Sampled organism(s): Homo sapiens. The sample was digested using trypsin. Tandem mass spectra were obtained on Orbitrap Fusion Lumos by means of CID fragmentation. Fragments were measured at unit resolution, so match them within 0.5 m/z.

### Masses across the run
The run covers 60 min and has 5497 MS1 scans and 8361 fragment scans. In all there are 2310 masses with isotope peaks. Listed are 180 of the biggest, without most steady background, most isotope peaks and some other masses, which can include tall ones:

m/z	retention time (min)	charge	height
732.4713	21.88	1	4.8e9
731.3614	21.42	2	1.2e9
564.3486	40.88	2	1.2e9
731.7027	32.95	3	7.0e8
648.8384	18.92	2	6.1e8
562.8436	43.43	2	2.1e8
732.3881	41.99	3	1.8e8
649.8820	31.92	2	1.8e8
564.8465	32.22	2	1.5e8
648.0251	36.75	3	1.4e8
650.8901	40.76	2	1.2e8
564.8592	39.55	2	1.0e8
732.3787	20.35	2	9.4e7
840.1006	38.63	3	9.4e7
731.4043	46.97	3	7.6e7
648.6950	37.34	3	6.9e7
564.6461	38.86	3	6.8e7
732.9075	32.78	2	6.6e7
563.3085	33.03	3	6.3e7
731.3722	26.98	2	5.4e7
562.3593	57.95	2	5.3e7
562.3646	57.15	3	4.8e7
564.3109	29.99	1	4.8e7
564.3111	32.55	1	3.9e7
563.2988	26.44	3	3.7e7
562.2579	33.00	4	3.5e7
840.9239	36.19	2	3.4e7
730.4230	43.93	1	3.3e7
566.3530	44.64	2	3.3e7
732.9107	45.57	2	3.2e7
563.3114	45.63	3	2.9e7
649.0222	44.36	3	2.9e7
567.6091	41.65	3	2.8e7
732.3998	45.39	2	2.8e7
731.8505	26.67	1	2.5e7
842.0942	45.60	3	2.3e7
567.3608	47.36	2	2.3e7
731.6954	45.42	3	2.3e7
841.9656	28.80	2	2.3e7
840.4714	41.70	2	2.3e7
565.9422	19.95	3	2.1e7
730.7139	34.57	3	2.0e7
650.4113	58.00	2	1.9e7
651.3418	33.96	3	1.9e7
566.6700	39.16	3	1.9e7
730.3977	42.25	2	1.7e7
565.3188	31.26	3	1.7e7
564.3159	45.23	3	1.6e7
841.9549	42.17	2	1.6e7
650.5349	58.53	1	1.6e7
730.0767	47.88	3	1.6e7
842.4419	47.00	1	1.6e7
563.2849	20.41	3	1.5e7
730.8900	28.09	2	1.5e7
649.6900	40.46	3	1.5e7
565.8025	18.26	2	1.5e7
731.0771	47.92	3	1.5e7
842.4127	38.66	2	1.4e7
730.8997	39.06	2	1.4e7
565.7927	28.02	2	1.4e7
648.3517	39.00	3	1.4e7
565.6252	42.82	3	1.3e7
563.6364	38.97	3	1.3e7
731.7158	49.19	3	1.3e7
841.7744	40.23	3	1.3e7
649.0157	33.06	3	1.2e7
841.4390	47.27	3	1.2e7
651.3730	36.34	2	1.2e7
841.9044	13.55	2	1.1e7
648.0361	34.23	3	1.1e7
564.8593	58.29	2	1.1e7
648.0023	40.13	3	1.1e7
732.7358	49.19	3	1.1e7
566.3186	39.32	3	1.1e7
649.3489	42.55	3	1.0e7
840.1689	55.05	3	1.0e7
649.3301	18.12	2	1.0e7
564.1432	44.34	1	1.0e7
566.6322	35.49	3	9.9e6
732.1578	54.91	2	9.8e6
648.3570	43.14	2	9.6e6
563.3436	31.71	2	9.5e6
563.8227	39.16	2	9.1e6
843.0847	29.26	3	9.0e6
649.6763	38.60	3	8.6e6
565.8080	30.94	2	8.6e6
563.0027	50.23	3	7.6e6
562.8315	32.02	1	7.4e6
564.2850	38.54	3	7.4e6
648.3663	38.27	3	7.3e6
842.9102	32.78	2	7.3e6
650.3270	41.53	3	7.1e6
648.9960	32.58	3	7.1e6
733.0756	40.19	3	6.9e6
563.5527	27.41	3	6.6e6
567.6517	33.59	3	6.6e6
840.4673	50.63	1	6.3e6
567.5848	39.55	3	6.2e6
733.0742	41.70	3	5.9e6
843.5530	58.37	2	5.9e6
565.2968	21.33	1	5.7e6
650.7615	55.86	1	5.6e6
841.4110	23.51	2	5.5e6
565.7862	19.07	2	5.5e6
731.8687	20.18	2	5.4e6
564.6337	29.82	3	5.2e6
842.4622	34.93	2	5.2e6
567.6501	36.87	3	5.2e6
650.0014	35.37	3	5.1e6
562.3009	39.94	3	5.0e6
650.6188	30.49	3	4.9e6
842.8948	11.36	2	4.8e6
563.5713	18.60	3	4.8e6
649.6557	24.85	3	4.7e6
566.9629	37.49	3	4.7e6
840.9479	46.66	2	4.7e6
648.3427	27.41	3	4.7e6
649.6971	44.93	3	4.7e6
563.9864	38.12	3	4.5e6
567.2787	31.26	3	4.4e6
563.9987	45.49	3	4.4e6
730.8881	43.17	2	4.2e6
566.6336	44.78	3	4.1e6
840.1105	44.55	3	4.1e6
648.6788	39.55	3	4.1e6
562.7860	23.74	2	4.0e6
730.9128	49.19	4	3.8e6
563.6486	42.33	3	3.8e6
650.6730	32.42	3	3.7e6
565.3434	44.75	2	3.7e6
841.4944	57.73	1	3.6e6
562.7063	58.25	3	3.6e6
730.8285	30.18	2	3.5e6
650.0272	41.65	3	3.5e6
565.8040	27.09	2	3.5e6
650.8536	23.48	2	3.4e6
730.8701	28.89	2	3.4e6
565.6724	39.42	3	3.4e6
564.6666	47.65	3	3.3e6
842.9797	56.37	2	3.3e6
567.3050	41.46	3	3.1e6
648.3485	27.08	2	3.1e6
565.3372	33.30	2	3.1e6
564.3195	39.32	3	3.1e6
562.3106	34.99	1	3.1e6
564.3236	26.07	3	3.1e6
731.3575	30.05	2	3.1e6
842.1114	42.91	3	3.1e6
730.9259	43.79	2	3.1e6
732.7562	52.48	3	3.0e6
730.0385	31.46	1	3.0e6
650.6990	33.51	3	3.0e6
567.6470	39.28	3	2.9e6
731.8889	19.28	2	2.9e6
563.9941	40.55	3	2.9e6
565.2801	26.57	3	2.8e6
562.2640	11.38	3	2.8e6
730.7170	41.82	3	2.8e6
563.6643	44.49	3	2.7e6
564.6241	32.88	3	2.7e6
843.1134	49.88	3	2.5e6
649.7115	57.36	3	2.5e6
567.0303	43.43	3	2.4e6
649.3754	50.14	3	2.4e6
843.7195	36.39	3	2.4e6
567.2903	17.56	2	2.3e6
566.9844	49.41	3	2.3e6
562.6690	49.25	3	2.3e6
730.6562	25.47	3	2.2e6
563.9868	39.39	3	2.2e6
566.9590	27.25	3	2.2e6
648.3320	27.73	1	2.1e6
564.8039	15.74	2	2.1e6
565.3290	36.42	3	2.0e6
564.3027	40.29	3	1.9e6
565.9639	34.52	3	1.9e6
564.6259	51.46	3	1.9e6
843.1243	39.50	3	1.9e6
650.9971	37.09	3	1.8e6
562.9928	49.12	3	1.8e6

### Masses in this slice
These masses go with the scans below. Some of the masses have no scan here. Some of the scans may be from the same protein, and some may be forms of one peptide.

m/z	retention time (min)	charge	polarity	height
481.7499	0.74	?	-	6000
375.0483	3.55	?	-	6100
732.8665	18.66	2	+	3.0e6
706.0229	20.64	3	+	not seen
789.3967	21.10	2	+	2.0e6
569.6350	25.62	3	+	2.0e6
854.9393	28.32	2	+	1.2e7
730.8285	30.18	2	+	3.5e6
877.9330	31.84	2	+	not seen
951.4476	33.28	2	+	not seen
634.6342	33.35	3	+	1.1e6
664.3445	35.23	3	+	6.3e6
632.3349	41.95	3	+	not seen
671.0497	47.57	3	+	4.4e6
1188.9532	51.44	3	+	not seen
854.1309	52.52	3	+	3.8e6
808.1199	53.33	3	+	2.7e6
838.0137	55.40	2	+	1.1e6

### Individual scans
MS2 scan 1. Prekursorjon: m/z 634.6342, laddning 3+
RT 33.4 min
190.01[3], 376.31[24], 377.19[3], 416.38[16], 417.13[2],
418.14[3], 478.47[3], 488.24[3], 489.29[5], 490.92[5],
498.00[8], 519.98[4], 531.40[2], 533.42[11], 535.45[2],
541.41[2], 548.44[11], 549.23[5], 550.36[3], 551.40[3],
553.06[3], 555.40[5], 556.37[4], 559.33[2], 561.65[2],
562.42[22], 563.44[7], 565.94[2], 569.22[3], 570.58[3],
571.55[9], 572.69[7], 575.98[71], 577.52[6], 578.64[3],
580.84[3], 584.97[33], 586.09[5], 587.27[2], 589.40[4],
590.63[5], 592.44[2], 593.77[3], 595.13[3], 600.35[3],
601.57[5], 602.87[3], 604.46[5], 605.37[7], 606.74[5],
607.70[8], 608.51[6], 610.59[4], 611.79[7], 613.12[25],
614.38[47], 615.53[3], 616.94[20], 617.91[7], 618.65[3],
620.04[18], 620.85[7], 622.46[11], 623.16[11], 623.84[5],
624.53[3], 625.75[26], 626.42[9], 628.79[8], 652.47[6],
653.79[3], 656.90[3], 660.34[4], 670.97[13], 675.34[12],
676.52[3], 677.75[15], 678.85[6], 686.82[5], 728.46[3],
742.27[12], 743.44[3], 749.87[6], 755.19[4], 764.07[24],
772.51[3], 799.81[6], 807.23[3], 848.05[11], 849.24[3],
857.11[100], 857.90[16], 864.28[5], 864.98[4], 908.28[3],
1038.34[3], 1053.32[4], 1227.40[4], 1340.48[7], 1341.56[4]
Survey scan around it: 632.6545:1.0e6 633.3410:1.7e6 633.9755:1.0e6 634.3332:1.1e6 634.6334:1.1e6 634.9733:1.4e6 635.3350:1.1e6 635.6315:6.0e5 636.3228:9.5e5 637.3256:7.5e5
Peak identities: {"190.01": "b1", "376.31": "y1", "377.19": "y1 isotope", "416.38": "y4++", "533.42": "y10+++", "548.44": "y6++", "562.42": "y2", "563.44": "y2 isotope", "571.55": "y11+++", "613.12": "y7++", "614.38": "b9++", "670.97": "b10++", "675.34": "y3", "676.52": "y3 isotope", "677.75": "y8++", "742.27": "y9++", "764.07": "b11++", "807.23": "b6", "848.05": "y11-H2O++", "857.11": "y11++", "908.28": "b7", "1227.40": "b9", "1340.48": "b10", "1341.56": "b10 isotope"}
Interpretation: [Acetyl]-M[Oxidation]DDEEETYRLWK[TMT6plex]
Conf.: 0.99
Source protein: DNA-directed RNA polymerases I, II, and III subunit RPABC1 (POLR2E, P19388)

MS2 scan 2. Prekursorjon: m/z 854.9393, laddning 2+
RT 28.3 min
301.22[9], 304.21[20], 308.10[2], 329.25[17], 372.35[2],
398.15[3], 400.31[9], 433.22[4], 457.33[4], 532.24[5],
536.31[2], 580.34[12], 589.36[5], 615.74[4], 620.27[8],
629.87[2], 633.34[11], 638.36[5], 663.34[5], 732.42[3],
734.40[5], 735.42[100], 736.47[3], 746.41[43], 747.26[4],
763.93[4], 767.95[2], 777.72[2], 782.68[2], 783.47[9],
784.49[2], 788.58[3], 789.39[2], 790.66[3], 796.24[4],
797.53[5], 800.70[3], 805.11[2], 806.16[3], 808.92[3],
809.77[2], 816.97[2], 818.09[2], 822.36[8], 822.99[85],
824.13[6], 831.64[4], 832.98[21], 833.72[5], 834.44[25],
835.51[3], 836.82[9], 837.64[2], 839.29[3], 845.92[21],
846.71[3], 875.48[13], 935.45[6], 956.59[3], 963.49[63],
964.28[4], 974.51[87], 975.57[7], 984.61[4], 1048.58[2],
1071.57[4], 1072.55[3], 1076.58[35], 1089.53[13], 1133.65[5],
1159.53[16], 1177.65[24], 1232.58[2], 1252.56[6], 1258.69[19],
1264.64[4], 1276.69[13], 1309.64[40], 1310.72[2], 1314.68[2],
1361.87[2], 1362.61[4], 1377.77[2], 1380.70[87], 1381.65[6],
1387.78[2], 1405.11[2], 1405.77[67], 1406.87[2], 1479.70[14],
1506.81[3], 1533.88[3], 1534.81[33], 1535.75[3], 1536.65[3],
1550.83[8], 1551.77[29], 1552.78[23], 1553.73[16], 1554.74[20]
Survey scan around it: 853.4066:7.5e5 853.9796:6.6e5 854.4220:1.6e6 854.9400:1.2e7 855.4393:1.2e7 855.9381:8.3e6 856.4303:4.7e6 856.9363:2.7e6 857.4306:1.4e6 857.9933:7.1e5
Peak identities: {"301.22": "a1", "304.21": "y2", "329.25": "b1", "372.35": "a2", "400.31": "b2", "433.22": "y3", "457.33": "b3", "532.24": "y4", "620.27": "b4", "633.34": "y5", "735.42": "b5", "736.47": "b5 isotope", "746.41": "y6", "747.26": "y6 isotope", "834.44": "b6", "835.51": "b6 isotope", "845.92": "p-H2O++", "875.48": "y7", "956.59": "y8-H2O", "963.49": "b7", "974.51": "y8", "975.57": "y8 isotope", "1048.58": "a8", "1071.57": "y9-H2O", "1076.58": "b8", "1089.53": "y9", "1159.53": "b9-H2O", "1177.65": "b9", "1252.56": "y10", "1258.69": "b10-H2O", "1276.69": "b10", "1309.64": "y11", "1310.72": "y11 isotope", "1362.61": "y12-H2O", "1380.70": "y12", "1381.65": "y12 isotope", "1387.78": "b11-H2O", "1405.77": "b11", "1406.87": "b11 isotope", "1506.81": "a12", "1534.81": "b12", "1535.75": "b12 isotope"}
Interpretation: [TMT6plex]-VAGM[Dioxidation]DVELTVEER
Conf.: 0.90
Source protein: 14-3-3 protein epsilon (YWHAE, P62258)

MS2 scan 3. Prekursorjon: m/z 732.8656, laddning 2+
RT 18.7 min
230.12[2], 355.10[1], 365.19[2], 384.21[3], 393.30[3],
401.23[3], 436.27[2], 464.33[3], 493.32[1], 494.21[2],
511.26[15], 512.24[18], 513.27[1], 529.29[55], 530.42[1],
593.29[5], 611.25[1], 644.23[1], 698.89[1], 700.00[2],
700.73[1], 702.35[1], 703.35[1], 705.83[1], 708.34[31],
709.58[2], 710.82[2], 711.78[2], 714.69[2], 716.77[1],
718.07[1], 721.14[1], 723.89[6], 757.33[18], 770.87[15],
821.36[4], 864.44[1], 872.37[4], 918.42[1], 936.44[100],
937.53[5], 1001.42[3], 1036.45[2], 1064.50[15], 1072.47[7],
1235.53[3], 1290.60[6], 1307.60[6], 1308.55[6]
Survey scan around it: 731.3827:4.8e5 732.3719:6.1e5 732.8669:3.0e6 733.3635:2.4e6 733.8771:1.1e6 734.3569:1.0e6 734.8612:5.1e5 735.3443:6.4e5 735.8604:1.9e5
Peak identities: {"365.19": "a1", "384.21": "y3-NH3", "393.30": "b1", "401.23": "y3", "436.27": "a2", "464.33": "b2", "511.26": "y4-H2O", "512.24": "y4-NH3", "513.27": "y4-NH3 isotope", "529.29": "y4", "530.42": "y4 isotope", "593.29": "b3", "708.34": "b4", "723.89": "p-H2O++", "757.33": "y6", "821.36": "b5", "872.37": "y7", "918.42": "b6-H2O", "936.44": "b6", "937.53": "b6 isotope", "1001.42": "y8", "1036.45": "a7", "1064.50": "b7", "1072.47": "y9", "1290.60": "b9"}
Interpretation: [TMT6plex]-YAEDLDQPER
Conf.: 0.99
Source protein: SAM and SH3 domain-containing protein 1 (SASH1, O94885)

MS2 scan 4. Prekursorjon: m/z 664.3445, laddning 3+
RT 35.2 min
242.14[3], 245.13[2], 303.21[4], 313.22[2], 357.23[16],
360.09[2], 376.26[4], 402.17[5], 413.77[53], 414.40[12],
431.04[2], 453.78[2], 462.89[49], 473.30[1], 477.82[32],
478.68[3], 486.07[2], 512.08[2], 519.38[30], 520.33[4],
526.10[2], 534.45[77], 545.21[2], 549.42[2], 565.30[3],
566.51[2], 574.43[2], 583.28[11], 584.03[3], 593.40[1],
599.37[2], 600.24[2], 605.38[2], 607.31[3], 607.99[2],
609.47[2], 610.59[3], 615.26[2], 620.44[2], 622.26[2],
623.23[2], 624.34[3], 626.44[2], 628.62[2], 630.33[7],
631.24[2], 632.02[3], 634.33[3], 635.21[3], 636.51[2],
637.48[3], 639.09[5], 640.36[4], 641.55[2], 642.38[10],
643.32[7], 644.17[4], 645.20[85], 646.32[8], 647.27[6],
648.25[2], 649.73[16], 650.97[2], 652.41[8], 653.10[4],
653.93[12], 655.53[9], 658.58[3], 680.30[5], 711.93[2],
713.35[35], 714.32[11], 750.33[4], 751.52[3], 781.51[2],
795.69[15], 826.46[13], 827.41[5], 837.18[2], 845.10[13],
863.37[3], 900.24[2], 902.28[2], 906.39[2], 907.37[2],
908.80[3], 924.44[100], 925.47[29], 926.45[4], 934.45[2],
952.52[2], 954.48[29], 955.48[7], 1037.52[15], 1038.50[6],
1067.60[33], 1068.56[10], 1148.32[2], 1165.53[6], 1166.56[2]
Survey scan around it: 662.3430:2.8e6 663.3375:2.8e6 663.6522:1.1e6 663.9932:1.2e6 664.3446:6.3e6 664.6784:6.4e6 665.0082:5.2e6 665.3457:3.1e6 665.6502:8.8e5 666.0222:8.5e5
Peak identities: {"303.21": "y2", "357.23": "b5++", "402.17": "y3", "413.77": "b6++", "414.40": "y6++ or a2", "462.89": "y7++", "477.82": "b7++", "519.38": "y8++", "534.45": "b8++", "565.30": "y4", "583.28": "y9++", "624.34": "b4-H2O", "642.38": "b4", "680.30": "y5", "713.35": "b5", "714.32": "b5 isotope", "795.69": "b12++", "826.46": "b6", "845.10": "b13++", "906.39": "y7-H2O", "924.44": "y7", "925.47": "y7 isotope", "954.48": "b7", "955.48": "b7 isotope", "1037.52": "y8", "1038.50": "y8 isotope", "1067.60": "b8", "1068.56": "b8 isotope", "1165.53": "y9", "1166.56": "y9 isotope"}
Interpretation: [TMT6plex]-DPAEALQLPM[Oxidation]DYVQR
Conf.: 0.99
Source protein: Phenylalanine--tRNA ligase alpha subunit (FARSA, Q9Y285)

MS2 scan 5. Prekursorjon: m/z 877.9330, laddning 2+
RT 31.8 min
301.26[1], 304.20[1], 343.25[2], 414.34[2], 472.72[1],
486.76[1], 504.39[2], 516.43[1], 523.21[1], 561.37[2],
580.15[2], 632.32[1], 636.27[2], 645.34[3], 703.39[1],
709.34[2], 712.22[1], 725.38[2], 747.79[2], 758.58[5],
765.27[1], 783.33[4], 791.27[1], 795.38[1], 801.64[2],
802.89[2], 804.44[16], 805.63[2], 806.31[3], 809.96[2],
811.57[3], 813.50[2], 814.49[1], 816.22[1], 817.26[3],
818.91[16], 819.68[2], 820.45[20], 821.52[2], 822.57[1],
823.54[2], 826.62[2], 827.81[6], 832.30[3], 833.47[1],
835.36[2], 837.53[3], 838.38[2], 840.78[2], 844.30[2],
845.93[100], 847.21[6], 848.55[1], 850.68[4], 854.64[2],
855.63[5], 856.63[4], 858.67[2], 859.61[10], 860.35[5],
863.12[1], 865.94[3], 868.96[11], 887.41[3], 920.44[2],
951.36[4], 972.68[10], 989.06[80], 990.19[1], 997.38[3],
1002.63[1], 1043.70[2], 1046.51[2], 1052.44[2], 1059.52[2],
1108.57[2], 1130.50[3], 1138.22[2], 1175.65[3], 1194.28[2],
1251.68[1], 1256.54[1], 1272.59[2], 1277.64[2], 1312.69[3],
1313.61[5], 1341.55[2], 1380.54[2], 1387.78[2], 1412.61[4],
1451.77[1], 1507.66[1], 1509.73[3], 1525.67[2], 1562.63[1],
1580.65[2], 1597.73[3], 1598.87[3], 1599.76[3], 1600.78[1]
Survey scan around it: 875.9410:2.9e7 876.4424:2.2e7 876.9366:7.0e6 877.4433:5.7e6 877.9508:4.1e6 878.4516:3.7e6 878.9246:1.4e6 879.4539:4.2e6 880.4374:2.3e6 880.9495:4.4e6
Peak identities: {"414.34": "b2", "561.37": "b3", "709.34": "y5", "804.44": "b6", "805.63": "b6 isotope", "820.45": "y6-H2O", "821.52": "y6-H2O isotope", "868.96": "p-H2O++", "951.36": "y7", "1046.51": "b8", "1175.65": "b9", "1341.55": "y11", "1580.65": "b12"}
Interpretation: [TMT6plex]-ALFAGDIEEM[Oxidation]EER
Conf.: 0.90
Source protein: Zinc phosphodiesterase ELAC protein 2 (ELAC2, Q9BQ52)

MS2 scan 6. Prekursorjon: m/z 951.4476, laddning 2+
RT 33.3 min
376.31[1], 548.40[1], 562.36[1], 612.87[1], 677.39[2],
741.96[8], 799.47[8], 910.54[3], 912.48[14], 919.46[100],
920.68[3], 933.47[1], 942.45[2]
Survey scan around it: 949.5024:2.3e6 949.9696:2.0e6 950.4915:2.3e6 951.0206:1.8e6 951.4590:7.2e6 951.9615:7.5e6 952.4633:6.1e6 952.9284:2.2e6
The same neutral mass as scan 1, in a different charge state and at about the same time. Recurring here: scan 1's y1, y2, y8++ and y9++.
Peak identities: {"376.31": "y1", "562.36": "y2", "677.39": "y8++", "741.96": "y9++", "799.47": "y10++", "942.45": "p-H2O++"}
Interpretation: [Acetyl]-M[Oxidation]DDEEETYRLWK[TMT6plex]
Conf.: 0.90
Source protein: DNA-directed RNA polymerases I, II, and III subunit RPABC1 (POLR2E, P19388)

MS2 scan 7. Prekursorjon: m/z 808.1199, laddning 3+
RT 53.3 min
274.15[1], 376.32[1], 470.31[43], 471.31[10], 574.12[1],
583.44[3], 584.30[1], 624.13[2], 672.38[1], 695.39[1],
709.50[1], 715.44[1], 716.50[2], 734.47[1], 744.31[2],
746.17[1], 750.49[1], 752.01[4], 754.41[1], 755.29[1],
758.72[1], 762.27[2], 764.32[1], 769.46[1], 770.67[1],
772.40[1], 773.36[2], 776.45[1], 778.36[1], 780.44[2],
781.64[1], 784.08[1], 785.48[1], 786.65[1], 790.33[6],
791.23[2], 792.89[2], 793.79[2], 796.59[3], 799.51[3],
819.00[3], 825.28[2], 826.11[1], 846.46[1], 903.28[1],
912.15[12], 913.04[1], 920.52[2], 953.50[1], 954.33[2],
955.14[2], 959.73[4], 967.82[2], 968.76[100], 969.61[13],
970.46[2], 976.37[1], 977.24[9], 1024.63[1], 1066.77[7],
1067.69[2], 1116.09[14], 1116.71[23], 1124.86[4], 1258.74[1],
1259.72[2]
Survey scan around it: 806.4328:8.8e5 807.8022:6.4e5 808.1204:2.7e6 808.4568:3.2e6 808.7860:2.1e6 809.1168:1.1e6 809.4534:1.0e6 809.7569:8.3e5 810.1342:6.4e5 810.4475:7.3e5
Peak identities: none
Interpretation: unknown

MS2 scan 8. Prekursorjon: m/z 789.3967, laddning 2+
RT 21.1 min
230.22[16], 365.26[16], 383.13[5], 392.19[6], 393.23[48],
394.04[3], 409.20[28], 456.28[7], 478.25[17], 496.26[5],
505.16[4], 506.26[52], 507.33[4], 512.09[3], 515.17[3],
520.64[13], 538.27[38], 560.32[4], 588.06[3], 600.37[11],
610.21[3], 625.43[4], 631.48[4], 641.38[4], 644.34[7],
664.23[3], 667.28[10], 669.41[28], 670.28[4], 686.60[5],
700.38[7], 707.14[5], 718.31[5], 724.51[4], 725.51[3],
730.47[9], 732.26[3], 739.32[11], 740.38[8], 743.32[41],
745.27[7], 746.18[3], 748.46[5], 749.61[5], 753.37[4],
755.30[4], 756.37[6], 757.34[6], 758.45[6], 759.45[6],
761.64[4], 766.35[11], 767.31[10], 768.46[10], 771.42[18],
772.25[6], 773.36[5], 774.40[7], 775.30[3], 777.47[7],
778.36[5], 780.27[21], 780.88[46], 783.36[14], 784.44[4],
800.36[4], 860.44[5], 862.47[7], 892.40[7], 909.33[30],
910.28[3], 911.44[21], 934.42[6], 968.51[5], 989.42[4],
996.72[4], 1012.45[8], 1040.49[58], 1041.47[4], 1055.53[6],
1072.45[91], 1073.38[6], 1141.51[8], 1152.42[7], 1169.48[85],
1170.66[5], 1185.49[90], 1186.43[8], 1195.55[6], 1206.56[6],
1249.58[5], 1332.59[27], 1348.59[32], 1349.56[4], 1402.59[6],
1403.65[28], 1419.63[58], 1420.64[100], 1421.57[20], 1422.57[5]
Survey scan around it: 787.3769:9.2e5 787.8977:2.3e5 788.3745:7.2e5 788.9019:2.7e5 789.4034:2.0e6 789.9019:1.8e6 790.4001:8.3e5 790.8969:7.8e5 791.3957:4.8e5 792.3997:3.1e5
Peak identities: {"365.26": "a1", "392.19": "y3-NH3", "393.23": "b1", "394.04": "b1 isotope", "409.20": "y3", "478.25": "a2", "506.26": "b2", "507.33": "b2 isotope", "538.27": "y4", "641.38": "a3", "667.28": "y5", "669.41": "b3", "670.28": "b3 isotope", "755.30": "a4", "766.35": "b4-NH3", "780.27": "p-H2O++", "783.36": "b4", "784.44": "b4 isotope", "892.40": "y7-NH3", "909.33": "y7", "910.28": "y7 isotope", "911.44": "b5", "1012.45": "a6", "1040.49": "b6", "1041.47": "b6 isotope", "1072.45": "y8", "1073.38": "y8 isotope", "1141.51": "a7", "1152.42": "b7-NH3", "1169.48": "b7", "1170.66": "b7 isotope", "1185.49": "y9", "1186.43": "y9 isotope", "1332.59": "b8", "1403.65": "b9"}
Interpretation: [TMT6plex]-YIYNQEEYAR
Conf.: 0.99
Source protein: HLA class II histocompatibility antigen, DR beta 4 chain (HLA-DRB4, P13762)

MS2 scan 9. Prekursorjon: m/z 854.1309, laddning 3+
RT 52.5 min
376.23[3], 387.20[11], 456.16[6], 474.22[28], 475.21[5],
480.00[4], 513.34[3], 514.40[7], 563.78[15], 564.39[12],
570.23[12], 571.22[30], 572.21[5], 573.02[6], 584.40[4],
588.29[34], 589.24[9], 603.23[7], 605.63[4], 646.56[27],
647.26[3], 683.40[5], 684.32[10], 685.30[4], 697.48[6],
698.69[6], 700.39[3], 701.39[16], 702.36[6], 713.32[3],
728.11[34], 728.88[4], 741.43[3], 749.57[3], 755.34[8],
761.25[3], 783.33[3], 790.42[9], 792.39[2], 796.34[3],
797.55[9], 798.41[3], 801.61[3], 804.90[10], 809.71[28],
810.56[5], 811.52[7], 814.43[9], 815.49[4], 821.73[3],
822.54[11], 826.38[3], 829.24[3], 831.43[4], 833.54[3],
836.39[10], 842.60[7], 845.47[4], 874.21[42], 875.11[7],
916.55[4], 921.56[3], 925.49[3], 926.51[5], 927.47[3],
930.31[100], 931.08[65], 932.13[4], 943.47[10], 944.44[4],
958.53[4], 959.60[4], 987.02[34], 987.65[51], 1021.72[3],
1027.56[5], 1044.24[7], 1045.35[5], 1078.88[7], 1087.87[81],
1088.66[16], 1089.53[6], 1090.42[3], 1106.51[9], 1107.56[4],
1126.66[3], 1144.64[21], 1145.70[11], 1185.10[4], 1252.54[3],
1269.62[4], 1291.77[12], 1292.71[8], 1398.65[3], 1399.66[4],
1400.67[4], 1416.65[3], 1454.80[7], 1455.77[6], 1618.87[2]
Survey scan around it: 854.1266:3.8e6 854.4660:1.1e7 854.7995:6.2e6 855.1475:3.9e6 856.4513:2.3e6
Peak identities: {"387.20": "y3", "474.22": "y4", "475.21": "y4 isotope", "513.34": "b3", "570.23": "y5-H2O", "571.22": "y5-NH3", "572.21": "y5-NH3 isotope", "584.40": "b4", "588.29": "y5", "589.24": "y5 isotope", "646.56": "b10++", "683.40": "y6-H2O", "684.32": "y6-NH3", "685.30": "y6-NH3 isotope", "697.48": "b5", "701.39": "y6", "702.36": "y6 isotope", "728.11": "b11++", "809.71": "b12++", "811.52": "b6", "814.43": "y7", "815.49": "y7 isotope", "874.21": "b13++", "925.49": "y8-H2O", "926.51": "y8-NH3", "927.47": "y8-NH3 isotope", "930.31": "b14++", "943.47": "y8", "944.44": "y8 isotope", "958.53": "b7", "987.02": "b15++", "1087.87": "b17++", "1106.51": "y9", "1107.56": "y9 isotope", "1126.66": "b9-H2O", "1144.64": "b9", "1145.70": "b9 isotope", "1269.62": "y10", "1291.77": "b10", "1292.71": "b10 isotope", "1398.65": "y11-H2O", "1399.66": "y11-NH3", "1400.67": "y11-NH3 isotope", "1416.65": "y11", "1454.80": "b11", "1455.77": "b11 isotope"}
Interpretation: [TMT6plex]-LGLALNFSVFYYEILNSPDR
Conf.: 0.99
Source protein: 14-3-3 protein epsilon (YWHAE, P62258)

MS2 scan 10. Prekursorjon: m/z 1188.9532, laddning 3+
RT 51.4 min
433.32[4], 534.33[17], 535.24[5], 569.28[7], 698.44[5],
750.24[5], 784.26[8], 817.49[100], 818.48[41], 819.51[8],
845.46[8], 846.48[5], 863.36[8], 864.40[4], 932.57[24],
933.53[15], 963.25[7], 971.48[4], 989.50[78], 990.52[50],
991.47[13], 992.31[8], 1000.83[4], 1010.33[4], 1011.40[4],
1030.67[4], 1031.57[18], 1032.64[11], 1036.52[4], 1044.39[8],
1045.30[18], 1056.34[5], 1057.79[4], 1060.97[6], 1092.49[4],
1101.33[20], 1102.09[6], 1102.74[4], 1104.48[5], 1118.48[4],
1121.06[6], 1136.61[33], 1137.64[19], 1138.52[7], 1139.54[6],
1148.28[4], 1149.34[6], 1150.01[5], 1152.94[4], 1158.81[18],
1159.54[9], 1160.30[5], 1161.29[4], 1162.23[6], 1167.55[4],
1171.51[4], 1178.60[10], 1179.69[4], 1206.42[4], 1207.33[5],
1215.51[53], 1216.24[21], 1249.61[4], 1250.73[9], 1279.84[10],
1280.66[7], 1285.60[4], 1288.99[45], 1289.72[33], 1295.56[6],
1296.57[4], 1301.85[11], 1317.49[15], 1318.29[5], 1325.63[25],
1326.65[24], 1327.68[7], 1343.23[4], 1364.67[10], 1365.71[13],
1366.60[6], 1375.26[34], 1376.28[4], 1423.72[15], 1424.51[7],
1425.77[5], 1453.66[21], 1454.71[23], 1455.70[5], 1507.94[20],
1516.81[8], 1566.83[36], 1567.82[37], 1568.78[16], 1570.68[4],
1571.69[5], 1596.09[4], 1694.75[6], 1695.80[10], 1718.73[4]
Peak identities: {"433.32": "y2", "534.33": "y3", "535.24": "y3 isotope", "698.44": "b4", "817.49": "y6", "818.48": "y6 isotope", "845.46": "b5", "846.48": "b5 isotope", "932.57": "y7", "933.53": "y7 isotope", "971.48": "y8-H2O", "989.50": "y8", "990.52": "y8 isotope", "1031.57": "b7", "1032.64": "b7 isotope", "1044.39": "b15++", "1101.33": "b16++", "1136.61": "y9", "1137.64": "y9 isotope", "1158.81": "b17++", "1178.60": "b8", "1179.69": "b8 isotope", "1215.51": "b18++", "1249.61": "y10", "1279.84": "b19-H2O++", "1288.99": "b19++", "1317.49": "b20++", "1325.63": "b9", "1326.65": "b9 isotope", "1364.67": "y11", "1365.71": "b21-H2O++", "1453.66": "b10", "1454.71": "b10 isotope", "1566.83": "b11 or b25++"}
Interpretation: [TMT6plex]-ILLEM[Oxidation]GEFFQIQDDYLDLFGDPSVTGK[TMT6plex]
Conf.: 0.99
Source protein: Farnesyl pyrophosphate synthase (FDPS, P14324)

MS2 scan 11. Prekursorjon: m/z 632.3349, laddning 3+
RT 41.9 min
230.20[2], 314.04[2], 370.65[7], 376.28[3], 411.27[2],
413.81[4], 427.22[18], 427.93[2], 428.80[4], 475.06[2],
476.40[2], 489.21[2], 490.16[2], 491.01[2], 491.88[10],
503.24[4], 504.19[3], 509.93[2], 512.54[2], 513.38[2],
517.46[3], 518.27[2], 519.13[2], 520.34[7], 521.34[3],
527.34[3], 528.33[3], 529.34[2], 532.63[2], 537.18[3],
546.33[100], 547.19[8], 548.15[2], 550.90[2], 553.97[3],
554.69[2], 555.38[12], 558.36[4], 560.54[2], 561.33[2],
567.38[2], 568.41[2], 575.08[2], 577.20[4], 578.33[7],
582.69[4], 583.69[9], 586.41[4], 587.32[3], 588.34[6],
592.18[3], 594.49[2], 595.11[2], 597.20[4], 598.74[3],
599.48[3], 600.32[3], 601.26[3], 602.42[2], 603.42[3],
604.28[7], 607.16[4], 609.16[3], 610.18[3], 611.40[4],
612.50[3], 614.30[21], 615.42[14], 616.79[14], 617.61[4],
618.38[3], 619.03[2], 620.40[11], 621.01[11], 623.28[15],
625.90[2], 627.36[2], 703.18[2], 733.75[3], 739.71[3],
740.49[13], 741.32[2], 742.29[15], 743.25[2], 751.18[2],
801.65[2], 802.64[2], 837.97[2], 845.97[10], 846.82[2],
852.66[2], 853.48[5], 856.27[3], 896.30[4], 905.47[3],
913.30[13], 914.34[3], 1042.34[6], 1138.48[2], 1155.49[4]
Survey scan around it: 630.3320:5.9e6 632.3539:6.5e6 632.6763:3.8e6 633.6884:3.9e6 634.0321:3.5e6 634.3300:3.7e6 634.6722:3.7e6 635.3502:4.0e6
Peak identities: {"427.22": "b6++", "428.80": "y7++", "491.88": "b7++", "528.33": "b3", "578.33": "y10++", "616.79": "b10-H2O++", "627.36": "b4", "740.49": "b5", "741.32": "b5 isotope", "742.29": "y6", "743.25": "y6 isotope", "845.97": "b14++", "853.48": "b6", "856.27": "y7", "913.30": "y8", "914.34": "y8 isotope", "1042.34": "y9", "1155.49": "y10"}
Interpretation: [TMT6plex]-AINVLLEGNPDTHSW
Conf.: 0.99
Source protein: Ubiquitin-associated protein 2-like (UBAP2L, Q14157)

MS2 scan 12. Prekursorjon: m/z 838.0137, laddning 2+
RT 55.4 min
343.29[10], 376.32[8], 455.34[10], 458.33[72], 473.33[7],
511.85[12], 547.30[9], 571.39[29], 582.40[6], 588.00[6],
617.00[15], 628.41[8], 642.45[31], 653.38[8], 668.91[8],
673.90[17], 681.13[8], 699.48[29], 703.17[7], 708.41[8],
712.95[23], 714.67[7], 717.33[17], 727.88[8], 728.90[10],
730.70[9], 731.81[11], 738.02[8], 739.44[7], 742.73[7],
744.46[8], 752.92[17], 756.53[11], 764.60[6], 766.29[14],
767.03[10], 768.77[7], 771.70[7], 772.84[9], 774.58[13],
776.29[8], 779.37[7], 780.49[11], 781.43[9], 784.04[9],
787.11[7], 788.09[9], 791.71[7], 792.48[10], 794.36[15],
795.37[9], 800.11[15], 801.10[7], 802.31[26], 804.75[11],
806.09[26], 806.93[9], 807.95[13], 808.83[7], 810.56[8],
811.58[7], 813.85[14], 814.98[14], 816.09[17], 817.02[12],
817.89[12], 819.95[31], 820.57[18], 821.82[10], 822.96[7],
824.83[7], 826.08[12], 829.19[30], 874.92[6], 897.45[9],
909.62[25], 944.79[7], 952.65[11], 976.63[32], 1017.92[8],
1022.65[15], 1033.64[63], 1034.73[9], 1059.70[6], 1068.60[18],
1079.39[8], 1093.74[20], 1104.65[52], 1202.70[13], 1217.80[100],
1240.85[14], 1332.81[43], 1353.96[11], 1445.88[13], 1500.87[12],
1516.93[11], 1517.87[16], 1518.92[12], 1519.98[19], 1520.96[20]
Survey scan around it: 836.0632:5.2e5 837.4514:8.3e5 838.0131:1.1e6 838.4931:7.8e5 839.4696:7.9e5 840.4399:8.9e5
Peak identities: {"343.29": "b1", "458.33": "b2", "571.39": "b3", "582.40": "y4", "642.45": "b4", "653.38": "y5", "699.48": "b5", "829.19": "p-H2O++", "909.62": "b7", "976.63": "y8", "1022.65": "b8", "1033.64": "y9", "1034.73": "y9 isotope", "1093.74": "b9", "1104.65": "y10", "1217.80": "y11", "1240.85": "b10", "1332.81": "y12", "1353.96": "b11", "1500.87": "b12"}
Interpretation: [TMT6plex]-LDLAGPLLAFLFR
Conf.: 0.99
Source protein: DNA-directed RNA polymerase II subunit RPB2 (POLR2B, P30876)

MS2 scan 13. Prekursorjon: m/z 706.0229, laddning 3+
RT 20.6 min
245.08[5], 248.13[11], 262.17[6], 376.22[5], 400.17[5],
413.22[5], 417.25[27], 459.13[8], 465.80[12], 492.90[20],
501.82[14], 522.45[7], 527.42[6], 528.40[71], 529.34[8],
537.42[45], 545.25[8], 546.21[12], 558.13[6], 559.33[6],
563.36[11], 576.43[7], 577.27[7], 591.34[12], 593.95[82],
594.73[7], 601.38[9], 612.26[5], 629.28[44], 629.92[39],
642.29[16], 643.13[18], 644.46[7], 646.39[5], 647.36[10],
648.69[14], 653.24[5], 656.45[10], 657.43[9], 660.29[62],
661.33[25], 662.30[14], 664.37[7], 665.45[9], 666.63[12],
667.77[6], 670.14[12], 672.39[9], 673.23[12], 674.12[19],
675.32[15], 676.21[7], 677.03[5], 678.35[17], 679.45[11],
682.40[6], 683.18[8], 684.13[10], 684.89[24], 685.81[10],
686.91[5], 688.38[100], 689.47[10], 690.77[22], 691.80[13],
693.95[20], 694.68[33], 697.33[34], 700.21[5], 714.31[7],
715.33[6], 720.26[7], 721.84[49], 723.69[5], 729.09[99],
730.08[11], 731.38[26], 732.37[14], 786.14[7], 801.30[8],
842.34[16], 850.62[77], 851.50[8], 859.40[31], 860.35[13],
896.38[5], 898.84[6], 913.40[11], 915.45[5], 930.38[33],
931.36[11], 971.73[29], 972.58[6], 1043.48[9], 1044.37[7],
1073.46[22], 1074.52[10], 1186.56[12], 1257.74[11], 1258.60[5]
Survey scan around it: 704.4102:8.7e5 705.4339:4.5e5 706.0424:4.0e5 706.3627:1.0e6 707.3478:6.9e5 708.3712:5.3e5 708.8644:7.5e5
Peak identities: {"400.17": "y3-NH3", "417.25": "y3", "465.80": "y8++", "522.45": "y9++", "528.40": "b8-H2O++", "537.42": "b8++", "546.21": "y4", "593.95": "b9++", "601.38": "b3 or y11++", "629.28": "b10++", "642.29": "y5-H2O", "660.29": "y5", "661.33": "y5 isotope", "672.39": "b4", "729.09": "b12++", "731.38": "y6", "732.37": "y6 isotope", "801.30": "b5", "842.34": "y7-NH3", "850.62": "b14++", "859.40": "y7", "860.35": "y7 isotope", "913.40": "y8-NH3", "915.45": "b6", "930.38": "y8", "931.36": "y8 isotope", "971.73": "b16++", "1043.48": "y9", "1044.37": "y9 isotope", "1073.46": "b8", "1074.52": "b8 isotope", "1186.56": "b9", "1257.74": "b10", "1258.60": "b10 isotope"}
Interpretation: [TMT6plex]-ELEAENSALAQANENQR
Conf.: 0.99
Source protein: Nck-associated protein 5-like (NCKAP5L, Q9HCH0)

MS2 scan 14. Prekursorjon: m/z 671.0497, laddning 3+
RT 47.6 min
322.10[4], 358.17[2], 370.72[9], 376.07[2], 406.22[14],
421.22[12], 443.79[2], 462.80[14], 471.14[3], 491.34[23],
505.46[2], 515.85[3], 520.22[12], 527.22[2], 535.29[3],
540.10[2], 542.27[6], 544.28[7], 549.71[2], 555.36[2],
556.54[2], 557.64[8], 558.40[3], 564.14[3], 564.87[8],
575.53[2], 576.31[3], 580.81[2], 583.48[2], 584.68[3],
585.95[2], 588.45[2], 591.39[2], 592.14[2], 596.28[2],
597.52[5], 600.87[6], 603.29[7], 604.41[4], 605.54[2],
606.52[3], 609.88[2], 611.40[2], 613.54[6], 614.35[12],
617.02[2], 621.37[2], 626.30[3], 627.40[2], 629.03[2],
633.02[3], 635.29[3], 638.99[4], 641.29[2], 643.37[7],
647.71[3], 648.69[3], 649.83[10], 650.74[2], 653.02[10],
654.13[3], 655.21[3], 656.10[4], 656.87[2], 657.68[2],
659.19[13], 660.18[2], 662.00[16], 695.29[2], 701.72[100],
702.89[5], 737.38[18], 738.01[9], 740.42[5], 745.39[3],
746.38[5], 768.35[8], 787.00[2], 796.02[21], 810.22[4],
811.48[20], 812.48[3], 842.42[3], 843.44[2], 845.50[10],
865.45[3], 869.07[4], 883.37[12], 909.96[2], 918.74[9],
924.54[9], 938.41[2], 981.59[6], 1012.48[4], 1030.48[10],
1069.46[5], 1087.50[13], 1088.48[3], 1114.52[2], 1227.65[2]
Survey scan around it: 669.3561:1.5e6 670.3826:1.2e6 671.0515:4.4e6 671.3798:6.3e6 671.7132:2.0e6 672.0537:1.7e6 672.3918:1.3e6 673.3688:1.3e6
Peak identities: {"322.10": "y2", "370.72": "b5++", "406.22": "b6++", "421.22": "y3", "462.80": "b7++", "491.34": "b8++", "515.85": "y8++", "520.22": "y4", "544.28": "y9++", "555.36": "b3", "564.87": "b9++", "600.87": "y10++", "737.38": "b12-H2O++", "740.42": "b5", "746.38": "b12++", "768.35": "y6", "796.02": "b13++", "811.48": "b6", "812.48": "b6 isotope", "845.50": "b14++", "883.37": "y7", "924.54": "b7", "981.59": "b8", "1030.48": "y8", "1087.50": "y9", "1088.48": "y9 isotope"}
Interpretation: [TMT6plex]-LVINAALGFDTFVVM[Oxidation]R
Conf.: 0.99
Source protein: Ubiquitin-like modifier-activating enzyme ATG7 (ATG7, O95352)

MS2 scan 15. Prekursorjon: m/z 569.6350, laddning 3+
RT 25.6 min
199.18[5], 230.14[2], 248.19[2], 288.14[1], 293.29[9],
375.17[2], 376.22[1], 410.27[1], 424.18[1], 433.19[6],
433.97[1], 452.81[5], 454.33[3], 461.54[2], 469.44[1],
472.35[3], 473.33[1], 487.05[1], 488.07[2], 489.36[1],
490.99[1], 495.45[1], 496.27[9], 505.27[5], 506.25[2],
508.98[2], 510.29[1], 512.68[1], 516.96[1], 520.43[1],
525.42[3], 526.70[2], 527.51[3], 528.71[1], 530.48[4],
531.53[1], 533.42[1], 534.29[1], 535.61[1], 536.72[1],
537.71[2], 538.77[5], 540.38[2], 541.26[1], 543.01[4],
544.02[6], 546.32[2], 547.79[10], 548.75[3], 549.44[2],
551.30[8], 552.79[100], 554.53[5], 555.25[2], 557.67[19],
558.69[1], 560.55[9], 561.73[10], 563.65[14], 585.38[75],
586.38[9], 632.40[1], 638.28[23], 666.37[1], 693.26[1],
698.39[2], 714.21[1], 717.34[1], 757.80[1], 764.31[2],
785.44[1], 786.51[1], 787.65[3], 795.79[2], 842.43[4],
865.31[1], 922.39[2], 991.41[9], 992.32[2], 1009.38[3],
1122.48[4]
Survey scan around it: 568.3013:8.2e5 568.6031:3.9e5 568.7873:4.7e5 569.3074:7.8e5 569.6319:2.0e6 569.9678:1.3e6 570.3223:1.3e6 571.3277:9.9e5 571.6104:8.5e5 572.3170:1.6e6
Peak identities: {"544.02": "y9-H2O++", "552.79": "y9++", "563.65": "p-H2O+++", "585.38": "b3-H2O", "586.38": "b3-H2O isotope", "842.43": "y7"}
Interpretation: [TMT6plex]-EEDFDQLLEALR
Conf.: 0.30
Source protein: Paladin (PALD1, Q9ULE6), if the peptide is right

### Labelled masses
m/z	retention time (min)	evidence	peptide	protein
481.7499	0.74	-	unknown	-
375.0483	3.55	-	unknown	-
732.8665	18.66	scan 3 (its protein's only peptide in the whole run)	[TMT6plex]-YAEDLDQPER	SASH1 (rests on one peptide)
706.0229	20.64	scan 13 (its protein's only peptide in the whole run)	[TMT6plex]-ELEAENSALAQANENQR	NCKAP5L (rests on one peptide)
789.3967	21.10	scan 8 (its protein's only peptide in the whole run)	[TMT6plex]-YIYNQEEYAR	HLA-DRB4 (rests on one peptide)
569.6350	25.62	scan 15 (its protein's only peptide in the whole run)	[TMT6plex]-EEDFDQLLEALR (only a guess)	PALD1, if the peptide is right (rests on one peptide)
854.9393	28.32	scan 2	[TMT6plex]-VAGM[Dioxidation]DVELTVEER	YWHAE
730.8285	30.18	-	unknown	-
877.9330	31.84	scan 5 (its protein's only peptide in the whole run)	[TMT6plex]-ALFAGDIEEM[Oxidation]EER	ELAC2 (rests on one peptide)
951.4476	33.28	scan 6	[Acetyl]-M[Oxidation]DDEEETYRLWK[TMT6plex]	POLR2E
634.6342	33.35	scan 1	[Acetyl]-M[Oxidation]DDEEETYRLWK[TMT6plex]	POLR2E
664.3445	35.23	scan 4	[TMT6plex]-DPAEALQLPM[Oxidation]DYVQR	FARSA
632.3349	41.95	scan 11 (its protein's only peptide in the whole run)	[TMT6plex]-AINVLLEGNPDTHSW	UBAP2L (rests on one peptide)
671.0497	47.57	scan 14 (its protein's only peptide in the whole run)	[TMT6plex]-LVINAALGFDTFVVM[Oxidation]R	ATG7 (rests on one peptide)
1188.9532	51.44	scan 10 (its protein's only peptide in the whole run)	[TMT6plex]-ILLEM[Oxidation]GEFFQIQDDYLDLFGDPSVTGK[TMT6plex]	FDPS (rests on one peptide)
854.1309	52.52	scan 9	[TMT6plex]-LGLALNFSVFYYEILNSPDR	YWHAE
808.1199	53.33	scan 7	unknown	-
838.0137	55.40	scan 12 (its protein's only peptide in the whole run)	[TMT6plex]-LDLAGPLLAFLFR	POLR2B (rests on one peptide)

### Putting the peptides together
- Scans 2 and 9: 2 peptides of 14-3-3 protein epsilon (YWHAE, P62258). These scans cover residues 30-42 and 171-190 of its 255 residues.